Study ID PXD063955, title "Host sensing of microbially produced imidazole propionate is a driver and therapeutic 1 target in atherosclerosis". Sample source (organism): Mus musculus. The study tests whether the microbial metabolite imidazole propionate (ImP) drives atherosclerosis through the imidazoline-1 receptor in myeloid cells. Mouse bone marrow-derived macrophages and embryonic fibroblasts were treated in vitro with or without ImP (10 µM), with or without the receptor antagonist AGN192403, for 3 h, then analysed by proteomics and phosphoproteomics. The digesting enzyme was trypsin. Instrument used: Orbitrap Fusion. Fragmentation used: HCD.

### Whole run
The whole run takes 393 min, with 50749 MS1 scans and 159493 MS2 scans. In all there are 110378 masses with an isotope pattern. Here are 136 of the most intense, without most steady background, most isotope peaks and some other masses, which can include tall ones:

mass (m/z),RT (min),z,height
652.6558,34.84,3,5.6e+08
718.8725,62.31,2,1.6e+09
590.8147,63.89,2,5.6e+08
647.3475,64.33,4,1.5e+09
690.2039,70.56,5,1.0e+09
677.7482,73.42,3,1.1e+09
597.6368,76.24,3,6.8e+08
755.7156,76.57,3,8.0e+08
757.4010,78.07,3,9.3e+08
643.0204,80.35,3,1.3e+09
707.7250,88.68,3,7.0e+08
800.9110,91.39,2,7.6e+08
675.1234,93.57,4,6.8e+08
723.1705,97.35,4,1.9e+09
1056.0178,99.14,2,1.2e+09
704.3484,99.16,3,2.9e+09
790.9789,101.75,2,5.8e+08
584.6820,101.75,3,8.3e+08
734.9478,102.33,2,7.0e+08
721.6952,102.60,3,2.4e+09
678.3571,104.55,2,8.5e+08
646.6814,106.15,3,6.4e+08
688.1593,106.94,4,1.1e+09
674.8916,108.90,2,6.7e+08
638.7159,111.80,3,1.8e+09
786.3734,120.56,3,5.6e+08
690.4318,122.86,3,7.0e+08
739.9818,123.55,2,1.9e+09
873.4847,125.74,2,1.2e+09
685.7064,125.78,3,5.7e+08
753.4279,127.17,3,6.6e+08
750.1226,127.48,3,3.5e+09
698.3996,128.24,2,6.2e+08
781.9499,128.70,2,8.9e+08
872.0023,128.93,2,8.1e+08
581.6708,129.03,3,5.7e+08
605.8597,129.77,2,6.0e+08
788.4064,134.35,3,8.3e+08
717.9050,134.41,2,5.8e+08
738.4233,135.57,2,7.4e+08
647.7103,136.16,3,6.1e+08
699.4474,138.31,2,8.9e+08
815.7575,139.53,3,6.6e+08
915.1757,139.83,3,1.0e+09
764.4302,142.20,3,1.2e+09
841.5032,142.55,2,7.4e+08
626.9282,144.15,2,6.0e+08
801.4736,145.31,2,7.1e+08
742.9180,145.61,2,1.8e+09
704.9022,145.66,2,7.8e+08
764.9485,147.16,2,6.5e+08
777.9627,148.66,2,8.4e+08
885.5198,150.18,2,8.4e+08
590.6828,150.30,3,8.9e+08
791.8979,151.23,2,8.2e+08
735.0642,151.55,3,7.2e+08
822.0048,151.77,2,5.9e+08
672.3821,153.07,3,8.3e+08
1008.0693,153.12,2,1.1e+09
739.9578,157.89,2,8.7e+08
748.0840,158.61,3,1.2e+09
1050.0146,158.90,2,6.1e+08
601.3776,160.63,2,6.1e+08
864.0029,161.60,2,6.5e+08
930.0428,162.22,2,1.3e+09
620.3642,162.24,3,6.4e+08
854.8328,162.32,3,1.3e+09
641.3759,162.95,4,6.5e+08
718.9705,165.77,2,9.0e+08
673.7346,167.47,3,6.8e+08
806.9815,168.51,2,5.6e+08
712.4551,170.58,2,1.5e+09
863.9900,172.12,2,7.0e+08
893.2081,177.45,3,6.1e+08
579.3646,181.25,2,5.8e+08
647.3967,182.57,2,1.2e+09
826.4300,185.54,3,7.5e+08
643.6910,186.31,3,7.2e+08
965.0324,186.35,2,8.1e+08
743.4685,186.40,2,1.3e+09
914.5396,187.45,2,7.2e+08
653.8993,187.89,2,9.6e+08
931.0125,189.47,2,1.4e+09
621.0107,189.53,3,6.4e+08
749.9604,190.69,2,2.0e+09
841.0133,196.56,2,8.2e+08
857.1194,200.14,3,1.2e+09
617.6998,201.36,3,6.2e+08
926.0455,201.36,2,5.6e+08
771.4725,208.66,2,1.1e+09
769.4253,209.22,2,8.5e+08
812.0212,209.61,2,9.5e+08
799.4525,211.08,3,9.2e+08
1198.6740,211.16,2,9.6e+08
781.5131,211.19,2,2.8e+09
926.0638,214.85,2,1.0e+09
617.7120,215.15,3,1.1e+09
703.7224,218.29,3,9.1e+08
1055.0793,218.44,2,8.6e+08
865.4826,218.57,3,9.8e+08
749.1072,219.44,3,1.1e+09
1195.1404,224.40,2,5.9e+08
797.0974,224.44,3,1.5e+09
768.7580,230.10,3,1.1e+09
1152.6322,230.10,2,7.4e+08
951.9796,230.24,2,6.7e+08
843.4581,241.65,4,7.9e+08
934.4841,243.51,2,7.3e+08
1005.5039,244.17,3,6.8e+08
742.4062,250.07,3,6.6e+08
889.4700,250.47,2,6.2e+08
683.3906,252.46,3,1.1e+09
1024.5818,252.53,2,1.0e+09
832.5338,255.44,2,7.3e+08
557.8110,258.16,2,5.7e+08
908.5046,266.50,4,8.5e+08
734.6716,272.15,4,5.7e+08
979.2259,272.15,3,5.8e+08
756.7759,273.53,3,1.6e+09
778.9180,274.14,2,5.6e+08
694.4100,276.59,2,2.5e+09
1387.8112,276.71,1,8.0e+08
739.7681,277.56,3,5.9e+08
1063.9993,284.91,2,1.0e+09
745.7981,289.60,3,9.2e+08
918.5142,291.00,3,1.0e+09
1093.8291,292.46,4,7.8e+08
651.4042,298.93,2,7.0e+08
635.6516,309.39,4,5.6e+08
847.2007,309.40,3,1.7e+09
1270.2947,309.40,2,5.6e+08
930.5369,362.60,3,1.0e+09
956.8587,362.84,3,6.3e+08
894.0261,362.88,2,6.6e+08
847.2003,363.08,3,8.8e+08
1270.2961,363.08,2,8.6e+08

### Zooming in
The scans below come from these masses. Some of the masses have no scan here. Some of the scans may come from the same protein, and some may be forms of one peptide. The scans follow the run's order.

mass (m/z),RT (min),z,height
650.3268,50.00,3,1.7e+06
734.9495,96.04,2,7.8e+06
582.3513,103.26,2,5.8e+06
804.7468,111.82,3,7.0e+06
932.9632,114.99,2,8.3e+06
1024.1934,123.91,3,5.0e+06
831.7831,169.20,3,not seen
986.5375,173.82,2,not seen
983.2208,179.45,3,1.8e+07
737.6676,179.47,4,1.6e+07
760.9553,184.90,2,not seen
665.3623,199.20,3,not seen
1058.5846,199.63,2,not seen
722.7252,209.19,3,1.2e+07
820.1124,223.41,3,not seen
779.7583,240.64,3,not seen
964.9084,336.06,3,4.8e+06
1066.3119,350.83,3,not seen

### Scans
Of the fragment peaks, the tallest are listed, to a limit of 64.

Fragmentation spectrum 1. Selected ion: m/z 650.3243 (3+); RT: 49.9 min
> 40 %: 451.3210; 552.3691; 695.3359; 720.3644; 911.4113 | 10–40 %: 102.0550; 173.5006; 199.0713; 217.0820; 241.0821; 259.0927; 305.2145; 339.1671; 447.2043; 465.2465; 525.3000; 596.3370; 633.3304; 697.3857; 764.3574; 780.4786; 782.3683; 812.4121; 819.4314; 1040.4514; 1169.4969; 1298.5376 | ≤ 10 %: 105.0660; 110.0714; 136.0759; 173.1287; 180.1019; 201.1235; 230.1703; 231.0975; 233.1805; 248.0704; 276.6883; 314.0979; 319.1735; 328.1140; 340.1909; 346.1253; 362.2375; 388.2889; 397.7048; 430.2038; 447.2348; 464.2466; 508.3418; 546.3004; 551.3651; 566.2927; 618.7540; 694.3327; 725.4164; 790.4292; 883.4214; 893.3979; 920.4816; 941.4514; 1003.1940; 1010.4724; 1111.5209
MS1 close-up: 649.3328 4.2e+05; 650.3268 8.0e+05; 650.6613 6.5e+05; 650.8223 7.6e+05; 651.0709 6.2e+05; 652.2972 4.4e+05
Explained peaks:
| m/z | ion |
|---|---|
| 451.3210 | y1 +K(tmtpro) |
| 552.3691 | y2 +T |
| 276.6883 | y2^2+ |
| 780.4786 | y4 +EV |
| 465.2465 | b1 +(tmtpro)-C(cam) |
| 566.2927 | b2 +T |
| 695.3359 | b3 +E |
| 782.3683 | b4 +S |
| 911.4113 | b5 +E |
| 1040.4514 | b6 +E |
| 1169.4969 | b7 +E |
| 1298.5376 | b8 +E |
| 764.3574 | b4-18 |
| 893.3979 | b5-18 |
| 883.4214 | a5 |
| 173.1287 | VT-28 internal |
| 199.0713 | ES-18 internal |
| 201.1235 | VT internal |
| 217.0820 | ES internal |
| 231.0975 | TE internal |
| 241.0821 | EE-18 internal |
| 259.0927 | EE internal |
| 328.1140 | ESE-18 internal |
| 346.1253 | ESE internal |
| 102.0550 | imm. E |
| 305.2145 | intact tag |
Best match: (tmtpro)-C(cam)TESEEEEVTK(tmtpro)
ID confidence: 0.99
Protein: Ubiquitin carboxyl-terminal hydrolase 14 (Usp14, Q9JMA1)
Further peaks fit a co-eluting peptide: (tmtpro)-GYATDESTVSSVQGSR/3 at m/z 649.99, with y3 319.1735, y4 447.2348, b2 525.3000, y5 546.3004, b3 596.3370, y6 633.3304, b4 697.3857, y7 720.3644, b5 812.4121, y8 819.4314, y9 920.4816, b6 941.4514

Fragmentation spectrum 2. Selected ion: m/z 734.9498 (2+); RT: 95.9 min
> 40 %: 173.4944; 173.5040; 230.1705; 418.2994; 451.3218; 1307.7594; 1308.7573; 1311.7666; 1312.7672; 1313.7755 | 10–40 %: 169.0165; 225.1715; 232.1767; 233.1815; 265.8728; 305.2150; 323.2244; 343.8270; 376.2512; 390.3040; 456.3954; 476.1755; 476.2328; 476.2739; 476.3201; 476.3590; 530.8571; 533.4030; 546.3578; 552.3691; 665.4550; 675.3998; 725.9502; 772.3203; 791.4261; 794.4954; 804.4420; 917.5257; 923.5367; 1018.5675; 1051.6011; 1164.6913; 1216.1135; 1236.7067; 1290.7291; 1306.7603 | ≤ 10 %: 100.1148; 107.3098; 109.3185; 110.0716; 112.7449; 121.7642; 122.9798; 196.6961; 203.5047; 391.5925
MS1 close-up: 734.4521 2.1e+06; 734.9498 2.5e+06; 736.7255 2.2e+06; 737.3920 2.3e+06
Explained peaks:
| m/z | ion |
|---|---|
| 451.3218 | y1 +K(tmtpro) |
| 552.3691 | y2 +T |
| 665.4550 | y3 +I |
| 794.4954 | y4 +E |
| 923.5367 | y5 +E |
| 1051.6011 | y6 +Q |
| 418.2994 | b1 +(tmtpro)-L |
| 546.3578 | b2 +Q |
| 675.3998 | b3 +E |
| 804.4420 | b4 +E |
| 917.5257 | b5 +I |
| 1018.5675 | b6 +T |
| 390.3040 | a1 |
| 725.9502 | parent-18^2+ |
| 305.2150 | intact tag |
Best match: (tmtpro)-LQEEITK(tmtpro)
ID confidence: 0.98
Protein: Ubiquitin carboxyl-terminal hydrolase 14 (Usp14, Q9JMA1) (or a close relative)

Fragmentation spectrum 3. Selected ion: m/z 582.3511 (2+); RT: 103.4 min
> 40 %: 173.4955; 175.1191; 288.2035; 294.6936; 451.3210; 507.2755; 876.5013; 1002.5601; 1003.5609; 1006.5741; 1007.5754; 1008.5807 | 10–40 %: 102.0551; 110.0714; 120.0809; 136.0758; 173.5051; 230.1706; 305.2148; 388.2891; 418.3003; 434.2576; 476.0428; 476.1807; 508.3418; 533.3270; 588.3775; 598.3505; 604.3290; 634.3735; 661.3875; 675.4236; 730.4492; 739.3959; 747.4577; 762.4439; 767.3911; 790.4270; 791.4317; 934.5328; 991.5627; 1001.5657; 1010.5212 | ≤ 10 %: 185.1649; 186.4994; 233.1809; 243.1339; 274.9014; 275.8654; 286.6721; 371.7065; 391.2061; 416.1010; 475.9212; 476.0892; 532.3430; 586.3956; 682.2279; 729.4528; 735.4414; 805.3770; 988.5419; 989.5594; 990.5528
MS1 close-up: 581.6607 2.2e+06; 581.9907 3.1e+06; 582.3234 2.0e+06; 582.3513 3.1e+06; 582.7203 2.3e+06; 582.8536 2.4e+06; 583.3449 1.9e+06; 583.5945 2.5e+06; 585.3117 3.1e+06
Explained peaks:
| m/z | ion |
|---|---|
| 175.1191 | y1 +R |
| 288.2035 | y2 +L |
| 730.4492 | y6 |
| 434.2576 | b1 +(tmtpro)-E |
| 533.3270 | b2 +V |
| 634.3735 | b3 +T |
| 747.4577 | b4 +L |
| 876.5013 | b5 +E |
| 729.4528 | b4-18 |
| 102.0551 | imm. E |
| 305.2148 | intact tag |
Best match: (tmtpro)-EVTLELR
ID confidence: 0.98
Protein: Tyrosine-protein kinase receptor UFO (Axl, Q00993)

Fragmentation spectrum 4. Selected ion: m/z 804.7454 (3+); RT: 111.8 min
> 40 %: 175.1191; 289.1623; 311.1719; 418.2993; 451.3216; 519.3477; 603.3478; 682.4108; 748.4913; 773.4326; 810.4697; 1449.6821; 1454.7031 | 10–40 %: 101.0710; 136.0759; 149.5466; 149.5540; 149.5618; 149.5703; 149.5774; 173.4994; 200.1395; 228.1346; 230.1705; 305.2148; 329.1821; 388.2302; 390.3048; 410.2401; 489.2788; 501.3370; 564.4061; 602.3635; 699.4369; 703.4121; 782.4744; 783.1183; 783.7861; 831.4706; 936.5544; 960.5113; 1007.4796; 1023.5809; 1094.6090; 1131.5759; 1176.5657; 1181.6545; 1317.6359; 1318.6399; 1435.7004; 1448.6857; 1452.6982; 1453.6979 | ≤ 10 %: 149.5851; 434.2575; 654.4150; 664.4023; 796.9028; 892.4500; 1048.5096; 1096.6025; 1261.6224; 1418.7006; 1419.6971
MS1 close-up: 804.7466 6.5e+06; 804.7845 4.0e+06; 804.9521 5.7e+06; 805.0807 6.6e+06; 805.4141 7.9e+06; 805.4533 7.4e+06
Explained peaks:
| m/z | ion |
|---|---|
| 175.1191 | y1 +R |
| 289.1623 | y3 +GG |
| 388.2302 | y4 +V |
| 489.2788 | y5 +T |
| 602.3635 | y6 +I |
| 703.4121 | y7 +T |
| 831.4706 | y8 +Q |
| 960.5113 | y9 +E |
| 1131.5759 | y11 +GN |
| 1317.6359 | y13 +GE |
| 1418.7006 | y14 +T |
| 418.2993 | b1 +(tmtpro)-I |
| 519.3477 | b2 +T |
| 682.4108 | b3 +Y |
| 810.4697 | b4 +Q |
| 501.3370 | b2-18 |
| 664.4023 | b3-18 |
| 1435.7004 | b11-17 |
| 390.3048 | a1 |
| 654.4150 | a3 |
| 782.4744 | a4 |
| 101.0710 | imm. Q |
| 136.0759 | imm. Y |
| 305.2148 | intact tag |
| 1318.6399 | y13 iso1 |
| 1419.6971 | y14 iso1 |
Best match: (tmtpro)-ITYQPSTGEGNEQTITVGGR
ID confidence: 0.99
Protein: Collagen alpha-1(XII) chain (Col12a1, Q60847)

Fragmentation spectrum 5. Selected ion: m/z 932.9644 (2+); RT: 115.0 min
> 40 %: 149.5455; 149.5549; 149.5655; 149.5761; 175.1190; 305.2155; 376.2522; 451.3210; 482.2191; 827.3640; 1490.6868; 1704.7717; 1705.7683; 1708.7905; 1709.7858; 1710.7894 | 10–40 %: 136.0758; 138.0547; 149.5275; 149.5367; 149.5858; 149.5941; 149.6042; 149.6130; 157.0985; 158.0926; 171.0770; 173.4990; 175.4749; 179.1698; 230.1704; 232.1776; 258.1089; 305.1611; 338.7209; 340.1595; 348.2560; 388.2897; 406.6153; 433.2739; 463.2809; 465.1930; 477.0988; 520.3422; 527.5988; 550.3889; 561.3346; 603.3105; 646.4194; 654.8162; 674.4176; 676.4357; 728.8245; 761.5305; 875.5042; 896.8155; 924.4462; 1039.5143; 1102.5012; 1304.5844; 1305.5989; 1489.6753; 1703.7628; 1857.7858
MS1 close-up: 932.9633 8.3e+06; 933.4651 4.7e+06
Explained peaks:
| m/z | ion |
|---|---|
| 175.1190 | y1 +R |
| 482.2191 | y3 +C(cam)F |
| 1102.5012 | y9 |
| 1489.6753 | y13 |
| 376.2522 | b1 +(tmtpro)-A |
| 433.2739 | b2 +G |
| 561.3346 | b3 +Q |
| 158.0926 | y1-17 |
| 305.1611 | y2-17 |
| 465.1930 | y3-17 |
| 348.2560 | a1 |
| 924.4462 | parent-17^2+ |
| 136.0758 | imm. Y |
| 305.2155 | intact tag |
Best match: (tmtpro)-AGQTTYSGVVDC(cam)FR
ID confidence: 0.90
Protein: Electrogenic aspartate/glutamate antiporter SLC25A12, mitochondrial (Slc25a12, Q8BH59)

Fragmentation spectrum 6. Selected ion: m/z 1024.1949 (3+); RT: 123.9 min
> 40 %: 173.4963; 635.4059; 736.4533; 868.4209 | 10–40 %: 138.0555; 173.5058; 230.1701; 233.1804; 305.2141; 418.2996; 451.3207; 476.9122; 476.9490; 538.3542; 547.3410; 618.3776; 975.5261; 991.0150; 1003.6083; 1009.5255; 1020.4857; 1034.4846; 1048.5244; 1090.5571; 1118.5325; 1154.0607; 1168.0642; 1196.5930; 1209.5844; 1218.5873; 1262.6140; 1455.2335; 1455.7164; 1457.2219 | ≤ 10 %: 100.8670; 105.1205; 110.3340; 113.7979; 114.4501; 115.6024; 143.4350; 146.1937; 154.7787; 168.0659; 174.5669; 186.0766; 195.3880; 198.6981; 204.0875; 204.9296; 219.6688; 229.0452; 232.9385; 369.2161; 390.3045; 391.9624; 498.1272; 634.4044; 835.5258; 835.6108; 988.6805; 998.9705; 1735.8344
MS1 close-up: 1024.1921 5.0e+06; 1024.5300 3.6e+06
Explained peaks:
| m/z | ion |
|---|---|
| 451.3207 | y1 +K(tmtpro) |
| 538.3542 | y2 +S |
| 635.4059 | y3 +P |
| 736.4533 | y4 +T |
| 835.5258 | y5 +V |
| 1003.6083 | y7 +PA |
| 991.0150 | y17^2+ |
| 1048.5244 | y18^2+ +D |
| 1262.6140 | y22^2+ |
| 418.2996 | b1 +(tmtpro)-L |
| 547.3410 | b2 +E |
| 618.3776 | b3 +A |
| 975.5261 | b6 +IED |
| 1090.5571 | b7 +D |
| 1735.8344 | b13 |
| 868.4209 | b13^2+ |
| 998.9705 | b16^2+ +SSS |
| 1034.4846 | b17^2+ +A |
| 1118.5325 | b19^2+ +PA |
| 1168.0642 | b20^2+ +V |
| 1218.5873 | b21^2+ +T |
| 1209.5844 | b21-18^2+ |
| 390.3045 | a1 |
| 369.2161 | PAVT internal |
| 305.2141 | intact tag |
Best match: (tmtpro)-LEAIEDDSGRETDSSSAPAVTPSK(tmtpro)
ID confidence: 0.99
Protein: Ubiquitin carboxyl-terminal hydrolase 14 (Usp14, Q9JMA1)

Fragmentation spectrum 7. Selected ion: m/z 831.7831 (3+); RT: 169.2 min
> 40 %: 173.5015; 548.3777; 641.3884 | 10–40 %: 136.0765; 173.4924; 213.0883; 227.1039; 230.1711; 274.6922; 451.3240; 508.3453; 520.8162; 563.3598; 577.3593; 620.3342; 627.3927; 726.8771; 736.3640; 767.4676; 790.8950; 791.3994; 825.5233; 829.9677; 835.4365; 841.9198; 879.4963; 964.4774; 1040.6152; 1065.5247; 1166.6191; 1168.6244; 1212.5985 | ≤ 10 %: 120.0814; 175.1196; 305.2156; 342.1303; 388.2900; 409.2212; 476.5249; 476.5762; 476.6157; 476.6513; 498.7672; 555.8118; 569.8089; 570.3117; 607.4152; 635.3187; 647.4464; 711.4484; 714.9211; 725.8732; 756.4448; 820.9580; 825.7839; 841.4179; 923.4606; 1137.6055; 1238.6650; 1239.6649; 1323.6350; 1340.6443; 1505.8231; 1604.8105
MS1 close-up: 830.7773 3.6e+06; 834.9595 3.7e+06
Explained peaks:
| m/z | ion |
|---|---|
| 175.1196 | y1 +R |
| 409.2212 | y3 +SF |
| 635.3187 | y5 +PE |
| 736.3640 | y6 +T |
| 835.4365 | y7 +V |
| 964.4774 | y8 +E |
| 1065.5247 | y9 +T |
| 1212.5985 | y10 +F |
| 1340.6443 | y11 +Q |
| 825.5233 | b5 |
| 1040.6152 | b7 +TN |
| 520.8162 | b7^2+ |
| 577.3593 | b8^2+ +L |
| 641.3884 | b9^2+ +Q |
| 714.9211 | b10^2+ +F |
| 829.9677 | b12^2+ +TE |
| 879.4963 | b13^2+ +V |
| 1323.6350 | y11-17 |
| 711.4484 | b4-17 |
| 756.4448 | b11-18^2+ |
| 820.9580 | b12-18^2+ |
| 825.7839 | parent-18^3+ |
| 120.0814 | imm. F |
| 305.2156 | intact tag |
Best match: (tmtpro)-RVPAPTNLQFTEVTPESFR
ID confidence: 0.99
Protein: Collagen alpha-1(XII) chain (Col12a1, Q60847)

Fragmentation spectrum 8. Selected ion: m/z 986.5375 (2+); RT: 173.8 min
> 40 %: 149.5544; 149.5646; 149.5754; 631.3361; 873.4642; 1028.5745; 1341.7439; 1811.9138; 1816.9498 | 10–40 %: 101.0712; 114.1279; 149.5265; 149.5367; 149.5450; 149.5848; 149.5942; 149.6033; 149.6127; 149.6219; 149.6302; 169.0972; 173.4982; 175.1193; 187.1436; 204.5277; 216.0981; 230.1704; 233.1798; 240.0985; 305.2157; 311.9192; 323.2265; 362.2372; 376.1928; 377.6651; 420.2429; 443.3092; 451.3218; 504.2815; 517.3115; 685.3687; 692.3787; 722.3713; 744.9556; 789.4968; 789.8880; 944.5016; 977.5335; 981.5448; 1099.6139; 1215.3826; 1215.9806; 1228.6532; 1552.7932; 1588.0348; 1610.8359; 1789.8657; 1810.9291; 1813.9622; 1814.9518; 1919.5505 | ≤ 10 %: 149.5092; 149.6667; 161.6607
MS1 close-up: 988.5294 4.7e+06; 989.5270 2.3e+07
Explained peaks:
| m/z | ion |
|---|---|
| 175.1193 | y1 +R |
| 504.2815 | y4 +ISE |
| 1028.5745 | y9 |
| 1099.6139 | y10 +A |
| 1228.6532 | y11 +E |
| 1341.7439 | y12 +L |
| 1610.8359 | y15 +PGD |
| 362.2372 | b1 +(tmtpro)-G |
| 631.3361 | b4 +PGD |
| 873.4642 | b6 +LE |
| 944.5016 | b7 +A |
| 977.5335 | parent-18^2+ |
| 305.2157 | intact tag |
Best match: (tmtpro)-GPGDLEAPTNLVISER
ID confidence: 0.90
Protein: Collagen alpha-1(XII) chain (Col12a1, Q60847)

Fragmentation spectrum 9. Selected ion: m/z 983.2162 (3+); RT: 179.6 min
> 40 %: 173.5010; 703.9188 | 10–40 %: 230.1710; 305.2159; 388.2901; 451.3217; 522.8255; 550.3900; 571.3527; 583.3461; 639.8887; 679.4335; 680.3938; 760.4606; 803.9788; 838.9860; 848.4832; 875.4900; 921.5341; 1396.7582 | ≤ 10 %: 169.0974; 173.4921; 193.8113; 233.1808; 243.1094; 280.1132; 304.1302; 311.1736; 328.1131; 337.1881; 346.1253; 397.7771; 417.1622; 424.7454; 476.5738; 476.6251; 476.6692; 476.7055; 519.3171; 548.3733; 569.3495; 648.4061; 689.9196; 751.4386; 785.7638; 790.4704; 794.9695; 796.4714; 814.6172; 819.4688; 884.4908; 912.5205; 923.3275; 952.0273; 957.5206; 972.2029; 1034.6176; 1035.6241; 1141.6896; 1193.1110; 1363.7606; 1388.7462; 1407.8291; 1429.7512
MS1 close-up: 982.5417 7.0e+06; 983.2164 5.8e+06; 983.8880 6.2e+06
Explained peaks:
| m/z | ion |
|---|---|
| 451.3217 | y1 +K(tmtpro) |
| 550.3900 | y2 +V |
| 679.4335 | y3 +E |
| 921.5341 | y5 +NQ |
| 1034.6176 | y6 +I |
| 397.7771 | b2^2+ +(tmtpro)-GK(tmtpro) |
| 519.3171 | b4^2+ +EN |
| 583.3461 | b5^2+ +Q |
| 639.8887 | b6^2+ +L |
| 703.9188 | b7^2+ +Q |
| 760.4606 | b8^2+ +L |
| 803.9788 | b9^2+ +S |
| 957.5206 | b11^2+ +C(cam)F |
| 790.4704 | y4-17 |
| 794.9695 | b9-18^2+ |
| 305.2159 | intact tag |
| 1035.6241 | y6 iso1 |
Best match: (tmtpro)-GK(tmtpro)ENQLQLSC(cam)FINQEVK(tmtpro)
ID confidence: 0.90
Protein: Ubiquitin carboxyl-terminal hydrolase 14 (Usp14, Q9JMA1)

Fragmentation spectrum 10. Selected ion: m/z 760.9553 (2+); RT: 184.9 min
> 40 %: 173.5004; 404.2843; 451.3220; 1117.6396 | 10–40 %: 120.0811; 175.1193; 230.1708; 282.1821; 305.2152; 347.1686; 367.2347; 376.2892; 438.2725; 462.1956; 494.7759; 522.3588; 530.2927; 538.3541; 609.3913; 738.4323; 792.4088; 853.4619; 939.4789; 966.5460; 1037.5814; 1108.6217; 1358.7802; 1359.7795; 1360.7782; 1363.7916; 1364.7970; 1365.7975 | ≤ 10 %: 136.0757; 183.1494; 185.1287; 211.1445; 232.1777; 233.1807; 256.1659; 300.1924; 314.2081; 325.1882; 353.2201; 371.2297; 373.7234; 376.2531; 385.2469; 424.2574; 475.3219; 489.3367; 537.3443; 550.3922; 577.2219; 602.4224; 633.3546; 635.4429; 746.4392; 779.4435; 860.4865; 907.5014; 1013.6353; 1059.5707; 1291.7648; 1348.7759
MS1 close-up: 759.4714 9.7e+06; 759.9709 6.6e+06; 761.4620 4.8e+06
Explained peaks:
| m/z | ion |
|---|---|
| 175.1193 | y1 +R |
| 779.4435 | y7 |
| 907.5014 | y8 +Q |
| 1117.6396 | y10 +PL |
| 404.2843 | b1 +(tmtpro)-V |
| 1013.6353 | b7 |
| 376.2892 | a1 |
| 385.2469 | GTLL internal |
| 136.0757 | imm. Y |
| 305.2152 | intact tag |
Best match: (tmtpro)-VPLQGTLLGYR
ID confidence: 0.90
Protein: Tyrosine-protein kinase receptor UFO (Axl, Q00993)

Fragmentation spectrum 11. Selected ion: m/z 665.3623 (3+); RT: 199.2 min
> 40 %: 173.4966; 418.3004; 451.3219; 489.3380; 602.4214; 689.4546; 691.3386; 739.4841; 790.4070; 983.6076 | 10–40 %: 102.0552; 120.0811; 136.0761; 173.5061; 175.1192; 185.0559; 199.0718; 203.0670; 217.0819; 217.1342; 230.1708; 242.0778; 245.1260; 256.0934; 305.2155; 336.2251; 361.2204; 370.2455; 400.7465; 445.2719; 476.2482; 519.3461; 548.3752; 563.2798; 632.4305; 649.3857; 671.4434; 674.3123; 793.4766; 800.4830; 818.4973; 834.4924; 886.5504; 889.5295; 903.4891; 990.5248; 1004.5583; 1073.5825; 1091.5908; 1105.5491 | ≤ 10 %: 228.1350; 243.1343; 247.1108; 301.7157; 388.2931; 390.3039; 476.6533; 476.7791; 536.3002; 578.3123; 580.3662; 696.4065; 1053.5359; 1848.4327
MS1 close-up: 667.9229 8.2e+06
Explained peaks:
| m/z | ion |
|---|---|
| 175.1192 | y1 +R |
| 361.2204 | y3 +VS |
| 476.2482 | y4 +D |
| 563.2798 | y5 +S |
| 691.3386 | y6 +Q |
| 790.4070 | y7 +V |
| 903.4891 | y8 +L |
| 990.5248 | y9 +S |
| 1105.5491 | y10 +D |
| 418.3004 | b1 +(tmtpro)-L |
| 489.3380 | b2 +A |
| 602.4214 | b3 +L |
| 689.4546 | b4 +S |
| 818.4973 | b5 +E |
| 889.5295 | b6 +A |
| 1004.5583 | b7 +D |
| 1091.5908 | b8 +S |
| 245.1260 | y2-17 |
| 674.3123 | y6-17 |
| 671.4434 | b4-18 |
| 800.4830 | b5-18 |
| 1073.5825 | b8-18 |
| 390.3039 | a1 |
| 185.0559 | DS-18 internal |
| 199.0718 | SE-18 internal |
| 203.0670 | DS internal |
| 217.0819 | SE internal |
| 228.1350 | VQ internal |
| 102.0552 | imm. E |
| 305.2155 | intact tag |
Best match: (tmtpro)-LALSEADSLVQSDVSR
ID confidence: 0.99
Protein: Mitochondrial import inner membrane translocase subunit Tim29 (Timm29, Q8BGX2)

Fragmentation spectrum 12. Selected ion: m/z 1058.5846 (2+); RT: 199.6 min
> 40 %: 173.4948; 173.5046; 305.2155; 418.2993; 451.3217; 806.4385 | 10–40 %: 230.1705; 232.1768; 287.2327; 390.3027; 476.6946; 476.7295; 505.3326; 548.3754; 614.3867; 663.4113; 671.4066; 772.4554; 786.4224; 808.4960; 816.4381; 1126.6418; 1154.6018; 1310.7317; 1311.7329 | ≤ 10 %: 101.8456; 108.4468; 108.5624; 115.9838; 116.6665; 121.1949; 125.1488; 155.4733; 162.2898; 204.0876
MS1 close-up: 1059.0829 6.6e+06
Explained peaks:
| m/z | ion |
|---|---|
| 451.3217 | y1 +K(tmtpro) |
| 614.3867 | y2 +Y |
| 671.4066 | y3 +G |
| 772.4554 | y4 +T |
| 1126.6418 | y8 |
| 1310.7317 | y10 +PS |
| 418.2993 | b1 +(tmtpro)-L |
| 505.3326 | b2 +S |
| 806.4385 | b4 +WD |
| 390.3027 | a1 |
| 663.4113 | a3 |
| 305.2155 | intact tag |
| 1311.7329 | y10 iso1 |
Best match: (tmtpro)-LSWDPSPSAVTGYK(tmtpro)
ID confidence: 0.99
Protein: Collagen alpha-1(XII) chain (Col12a1, Q60847)

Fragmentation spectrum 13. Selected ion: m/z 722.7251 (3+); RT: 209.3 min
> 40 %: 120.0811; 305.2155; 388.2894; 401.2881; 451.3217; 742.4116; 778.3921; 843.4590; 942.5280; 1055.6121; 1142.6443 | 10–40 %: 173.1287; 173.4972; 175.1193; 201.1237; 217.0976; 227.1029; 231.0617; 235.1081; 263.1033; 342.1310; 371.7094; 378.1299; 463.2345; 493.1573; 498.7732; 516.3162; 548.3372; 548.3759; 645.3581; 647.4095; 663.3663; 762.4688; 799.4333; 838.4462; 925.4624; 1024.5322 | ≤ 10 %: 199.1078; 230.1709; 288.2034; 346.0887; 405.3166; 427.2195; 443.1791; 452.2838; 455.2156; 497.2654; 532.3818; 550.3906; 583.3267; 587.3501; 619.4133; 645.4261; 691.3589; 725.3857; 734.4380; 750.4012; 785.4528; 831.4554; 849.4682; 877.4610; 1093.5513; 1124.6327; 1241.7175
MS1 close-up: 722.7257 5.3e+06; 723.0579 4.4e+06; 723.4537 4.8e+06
Explained peaks:
| m/z | ion |
|---|---|
| 175.1193 | y1 +R |
| 288.2034 | y2 +L |
| 401.2881 | y3 +I |
| 516.3162 | y4 +D |
| 645.3581 | y5 +E |
| 742.4116 | y6 +P |
| 371.7094 | y6^2+ |
| 843.4590 | y7 +T |
| 942.5280 | y8 +V |
| 1055.6121 | y9 +I |
| 1142.6443 | y10 +S |
| 1241.7175 | y11 +V |
| 263.1033 | b2 +FD |
| 378.1299 | b3 +D |
| 493.1573 | b4 +D |
| 925.4624 | b5 +K(tmtpro) |
| 463.2345 | b5^2+ |
| 1024.5322 | b6 +V |
| 725.3857 | y6-17 |
| 1124.6327 | y10-18 |
| 1093.5513 | b7-18 |
| 235.1081 | a2 |
| 173.1287 | SI-28 internal |
| 199.1078 | TP internal |
| 201.1237 | SI internal |
| 227.1029 | PE internal |
| 231.0617 | DD internal |
| 342.1310 | PED internal |
| 346.0887 | DDD internal |
| 427.2195 | VTPE internal |
| 443.1791 | TPED internal |
| 455.2156 | PEDI internal |
| 532.3818 | K(tmtpro)V internal |
| 548.3372 | DK(tmtpro) internal |
| 619.4133 | K(tmtpro)VS internal |
| 647.4095 | DK(tmtpro)V internal |
| 663.3663 | DDK(tmtpro) internal |
| 734.4380 | DK(tmtpro)VS internal |
| 778.3921 | DDDK(tmtpro) internal |
| 120.0811 | imm. F |
| 305.2155 | intact tag |
Best match: FDDDK(tmtpro)VSIVTPEDILR
ID confidence: 0.99
Protein: Ubiquitin carboxyl-terminal hydrolase 14 (Usp14, Q9JMA1)

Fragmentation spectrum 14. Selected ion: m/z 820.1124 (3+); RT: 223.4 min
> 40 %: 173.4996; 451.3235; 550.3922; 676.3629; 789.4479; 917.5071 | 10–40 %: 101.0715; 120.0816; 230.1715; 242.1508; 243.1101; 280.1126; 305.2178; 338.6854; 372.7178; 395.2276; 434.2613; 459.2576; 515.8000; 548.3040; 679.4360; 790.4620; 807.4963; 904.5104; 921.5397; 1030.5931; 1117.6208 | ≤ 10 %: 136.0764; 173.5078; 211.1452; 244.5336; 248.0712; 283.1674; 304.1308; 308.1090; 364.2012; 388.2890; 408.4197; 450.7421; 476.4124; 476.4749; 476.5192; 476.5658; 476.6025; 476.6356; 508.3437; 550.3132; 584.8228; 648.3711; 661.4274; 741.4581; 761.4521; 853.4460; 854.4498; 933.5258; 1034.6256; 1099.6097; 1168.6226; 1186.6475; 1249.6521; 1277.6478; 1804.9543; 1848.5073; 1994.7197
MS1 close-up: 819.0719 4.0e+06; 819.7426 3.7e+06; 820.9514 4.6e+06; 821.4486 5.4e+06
Against scan 9, the neutral mass is about 489.31 Da lighter. Recurring here: scan 9's y1, y2, y3, y5 and y6.
Explained peaks:
| m/z | ion |
|---|---|
| 451.3235 | y1 +K(tmtpro) |
| 550.3922 | y2 +V |
| 679.4360 | y3 +E |
| 807.4963 | y4 +Q |
| 921.5397 | y5 +N |
| 1034.6256 | y6 +I |
| 434.2613 | b1 +(tmtpro)-E |
| 548.3040 | b2 +N |
| 676.3629 | b3 +Q |
| 789.4479 | b4 +L |
| 917.5071 | b5 +Q |
| 1030.5931 | b6 +L |
| 1117.6208 | b7 +S |
| 1277.6478 | b8 +C(cam) |
| 661.4274 | y3-18 |
| 790.4620 | y4-17 |
| 904.5104 | y5-17 |
| 1099.6097 | b7-18 |
| 648.3711 | a3 |
| 761.4521 | a4 |
| 242.1508 | QL internal |
| 243.1101 | NQ internal |
| 248.0712 | SC(cam) internal |
| 280.1126 | C(cam)F-28 internal |
| 308.1090 | C(cam)F internal |
| 101.0715 | imm. Q |
| 120.0816 | imm. F |
| 305.2178 | intact tag |
Best match: (tmtpro)-ENQLQLSC(cam)FINQEVK(tmtpro)
ID confidence: 0.99
Protein: Ubiquitin carboxyl-terminal hydrolase 14 (Usp14, Q9JMA1)

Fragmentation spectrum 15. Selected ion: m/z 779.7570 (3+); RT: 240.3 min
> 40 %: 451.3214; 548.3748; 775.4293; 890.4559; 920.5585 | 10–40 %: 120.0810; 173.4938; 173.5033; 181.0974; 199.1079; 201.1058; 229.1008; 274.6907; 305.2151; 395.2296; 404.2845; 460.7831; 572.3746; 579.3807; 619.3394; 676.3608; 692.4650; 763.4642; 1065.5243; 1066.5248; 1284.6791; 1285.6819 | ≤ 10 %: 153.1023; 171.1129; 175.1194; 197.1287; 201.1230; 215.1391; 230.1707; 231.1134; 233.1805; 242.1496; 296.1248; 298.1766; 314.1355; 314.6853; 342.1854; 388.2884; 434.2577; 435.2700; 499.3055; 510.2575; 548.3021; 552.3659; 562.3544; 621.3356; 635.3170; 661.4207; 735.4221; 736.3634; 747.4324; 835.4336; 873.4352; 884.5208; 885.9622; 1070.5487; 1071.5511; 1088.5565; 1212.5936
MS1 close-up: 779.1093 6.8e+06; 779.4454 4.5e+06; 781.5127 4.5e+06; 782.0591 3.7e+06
Against scan 7, the neutral mass is about 156.08 Da lighter. The peaks in common include scan 7's y1, y5, y6, y7, y9 and y10. Shifted by that mass: that scan's b7 to 884.5208 (b6 here).
Explained peaks:
| m/z | ion |
|---|---|
| 175.1194 | y1 +R |
| 635.3170 | y5 |
| 736.3634 | y6 +T |
| 835.4336 | y7 +V |
| 1065.5243 | y9 +TE |
| 1212.5936 | y10 +F |
| 404.2845 | b1 +(tmtpro)-V |
| 572.3746 | b3 +PA |
| 884.5208 | b6 +PTN |
| 120.0810 | imm. F |
| 305.2151 | intact tag |
| 1066.5248 | y9 iso1 |
Best match: (tmtpro)-VPAPTNLQFTEVTPESFR
ID confidence: 0.90
Protein: Collagen alpha-1(XII) chain (Col12a1, Q60847)
Further peaks fit a co-eluting peptide: (tmtpro)-ENAGVDPTLTIPMIQK(tmtpro)/3 at m/z 779.11, with y1 451.3214, b2 548.3021, y2 579.3807, b3 619.3394, b4 676.3608, y3 692.4650, b5 775.4293, b6 890.4559, y5 920.5585, b8 1088.5565

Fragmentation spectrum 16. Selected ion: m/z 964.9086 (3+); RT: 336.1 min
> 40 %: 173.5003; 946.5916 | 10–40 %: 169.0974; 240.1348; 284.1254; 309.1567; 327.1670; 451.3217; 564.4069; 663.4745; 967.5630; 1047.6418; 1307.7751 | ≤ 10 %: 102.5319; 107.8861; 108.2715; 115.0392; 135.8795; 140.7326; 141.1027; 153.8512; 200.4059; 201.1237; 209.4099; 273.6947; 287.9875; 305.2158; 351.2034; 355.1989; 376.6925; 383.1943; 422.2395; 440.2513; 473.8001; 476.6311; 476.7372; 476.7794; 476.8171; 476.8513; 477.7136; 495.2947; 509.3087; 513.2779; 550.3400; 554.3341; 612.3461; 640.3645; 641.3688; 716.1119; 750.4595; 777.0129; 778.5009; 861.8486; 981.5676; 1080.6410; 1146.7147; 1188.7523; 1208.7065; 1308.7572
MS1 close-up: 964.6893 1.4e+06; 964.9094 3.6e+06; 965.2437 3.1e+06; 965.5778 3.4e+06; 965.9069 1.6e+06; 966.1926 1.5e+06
Explained peaks:
| m/z | ion |
|---|---|
| 451.3217 | y1 +K(tmtpro) |
| 564.4069 | y2 +I |
| 663.4745 | y3 +V |
| 778.5009 | y4 +D |
| 946.5916 | y6 +PA |
| 473.8001 | y6^2+ |
| 1047.6418 | y7 +T |
| 1146.7147 | y8 +V |
| 554.3341 | b6 |
| 967.5630 | b11 |
| 1080.6410 | b12 +L |
| 1208.7065 | b14 +AG |
| 1307.7751 | b15 +V |
| 750.4595 | b8-18 |
| 141.1027 | PA-28 internal |
| 169.0974 | PA internal |
| 201.1237 | SL internal |
| 240.1348 | PAA internal |
| 284.1254 | PAD internal |
| 327.1670 | PAAS internal |
| 383.1943 | PADV internal |
| 440.2513 | PAASL internal |
| 305.2158 | intact tag |
Best match: VGGINLLTAGALAGVPAASLVTPADVIK(tmtpro)
ID confidence: 0.90
Protein: Electrogenic aspartate/glutamate antiporter SLC25A12, mitochondrial (Slc25a12, Q8BH59)

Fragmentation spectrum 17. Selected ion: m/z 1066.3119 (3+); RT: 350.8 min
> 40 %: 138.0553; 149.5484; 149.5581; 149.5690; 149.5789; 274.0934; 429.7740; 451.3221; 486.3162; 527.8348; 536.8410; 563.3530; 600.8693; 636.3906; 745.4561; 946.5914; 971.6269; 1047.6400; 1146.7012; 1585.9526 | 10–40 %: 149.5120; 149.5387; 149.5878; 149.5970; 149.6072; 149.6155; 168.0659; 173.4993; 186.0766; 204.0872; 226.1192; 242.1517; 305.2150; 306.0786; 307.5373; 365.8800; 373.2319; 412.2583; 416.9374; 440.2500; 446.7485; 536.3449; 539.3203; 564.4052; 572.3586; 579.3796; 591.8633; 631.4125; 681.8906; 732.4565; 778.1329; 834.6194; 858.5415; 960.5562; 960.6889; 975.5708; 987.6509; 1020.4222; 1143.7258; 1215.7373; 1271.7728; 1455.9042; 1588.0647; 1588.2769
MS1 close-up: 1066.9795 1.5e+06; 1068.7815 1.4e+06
Relative to scan 16, the neutral mass is about 304.21 Da heavier. Recurring here: scan 16's y1, y2, y6, y7 and y8. Moved by the same mass: that scan's b6 to 858.5415, b11 to 1271.7728.
Explained peaks:
| m/z | ion |
|---|---|
| 451.3221 | y1 +K(tmtpro) |
| 564.4052 | y2 +I |
| 946.5914 | y6 |
| 1047.6400 | y7 +T |
| 1146.7012 | y8 +V |
| 1585.9526 | y13 |
| 631.4125 | b4 |
| 745.4561 | b5 +N |
| 858.5415 | b6 +L |
| 971.6269 | b7 +L |
| 1271.7728 | b11 |
| 1455.9042 | b13 +LA |
| 242.1517 | GAL internal |
| 440.2500 | PAASL internal |
| 539.3203 | PAASLV internal |
| 305.2150 | intact tag |
Best match: (tmtpro)-VGGINLLTAGALAGVPAASLVTPADVIK(tmtpro)
ID confidence: 0.90
Protein: Electrogenic aspartate/glutamate antiporter SLC25A12, mitochondrial (Slc25a12, Q8BH59)

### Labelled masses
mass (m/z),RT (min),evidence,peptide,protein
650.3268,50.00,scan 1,(tmtpro)-C(cam)TESEEEEVTK(tmtpro),Usp14
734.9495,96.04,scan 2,(tmtpro)-LQEEITK(tmtpro),Usp14 (or a close relative)
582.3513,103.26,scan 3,(tmtpro)-EVTLELR,Axl
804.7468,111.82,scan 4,(tmtpro)-ITYQPSTGEGNEQTITVGGR,Col12a1
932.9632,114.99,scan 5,(tmtpro)-AGQTTYSGVVDC(cam)FR,Slc25a12
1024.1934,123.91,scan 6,(tmtpro)-LEAIEDDSGRETDSSSAPAVTPSK(tmtpro),Usp14
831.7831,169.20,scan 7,(tmtpro)-RVPAPTNLQFTEVTPESFR,Col12a1
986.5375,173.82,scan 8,(tmtpro)-GPGDLEAPTNLVISER,Col12a1
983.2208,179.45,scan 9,(tmtpro)-GK(tmtpro)ENQLQLSC(cam)FINQEVK(tmtpro),Usp14
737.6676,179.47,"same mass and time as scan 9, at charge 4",(tmtpro)-GK(tmtpro)ENQLQLSC(cam)FINQEVK(tmtpro),Usp14
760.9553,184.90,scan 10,(tmtpro)-VPLQGTLLGYR,Axl
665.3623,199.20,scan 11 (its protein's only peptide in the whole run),(tmtpro)-LALSEADSLVQSDVSR,Timm29 (rests on one peptide)
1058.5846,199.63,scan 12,(tmtpro)-LSWDPSPSAVTGYK(tmtpro),Col12a1
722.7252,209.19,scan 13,FDDDK(tmtpro)VSIVTPEDILR,Usp14
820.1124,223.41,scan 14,(tmtpro)-ENQLQLSC(cam)FINQEVK(tmtpro),Usp14
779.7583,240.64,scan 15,(tmtpro)-VPAPTNLQFTEVTPESFR,Col12a1
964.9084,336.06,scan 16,VGGINLLTAGALAGVPAASLVTPADVIK(tmtpro),Slc25a12
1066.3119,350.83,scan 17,(tmtpro)-VGGINLLTAGALAGVPAASLVTPADVIK(tmtpro),Slc25a12

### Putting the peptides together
- Scans 1, 2, 6, 9, 13 and 14: 6 peptides of Ubiquitin carboxyl-terminal hydrolase 14 (Usp14, Q9JMA1). These scans cover residues 215-238, 257-284, 294-300 and 449-464 of its 493 residues. 1 of the peptides could also come from a close relative.
- Scans 3 and 10: 2 peptides of Tyrosine-protein kinase receptor UFO (Axl, Q00993). These scans cover residues 352-362 and 382-388 of its 888 residues.
- Scans 4, 7, 8, 12 and 15: 5 peptides of Collagen alpha-1(XII) chain (Col12a1, Q60847). These scans cover residues 352-365, 1381-1396, 1654-1672 and 1787-1806 of its 3120 residues.
- Scans 5, 16 and 17: 2 peptides of Electrogenic aspartate/glutamate antiporter SLC25A12, mitochondrial (Slc25a12, Q8BH59). These scans cover residues 516-543 and 552-565 of its 677 residues.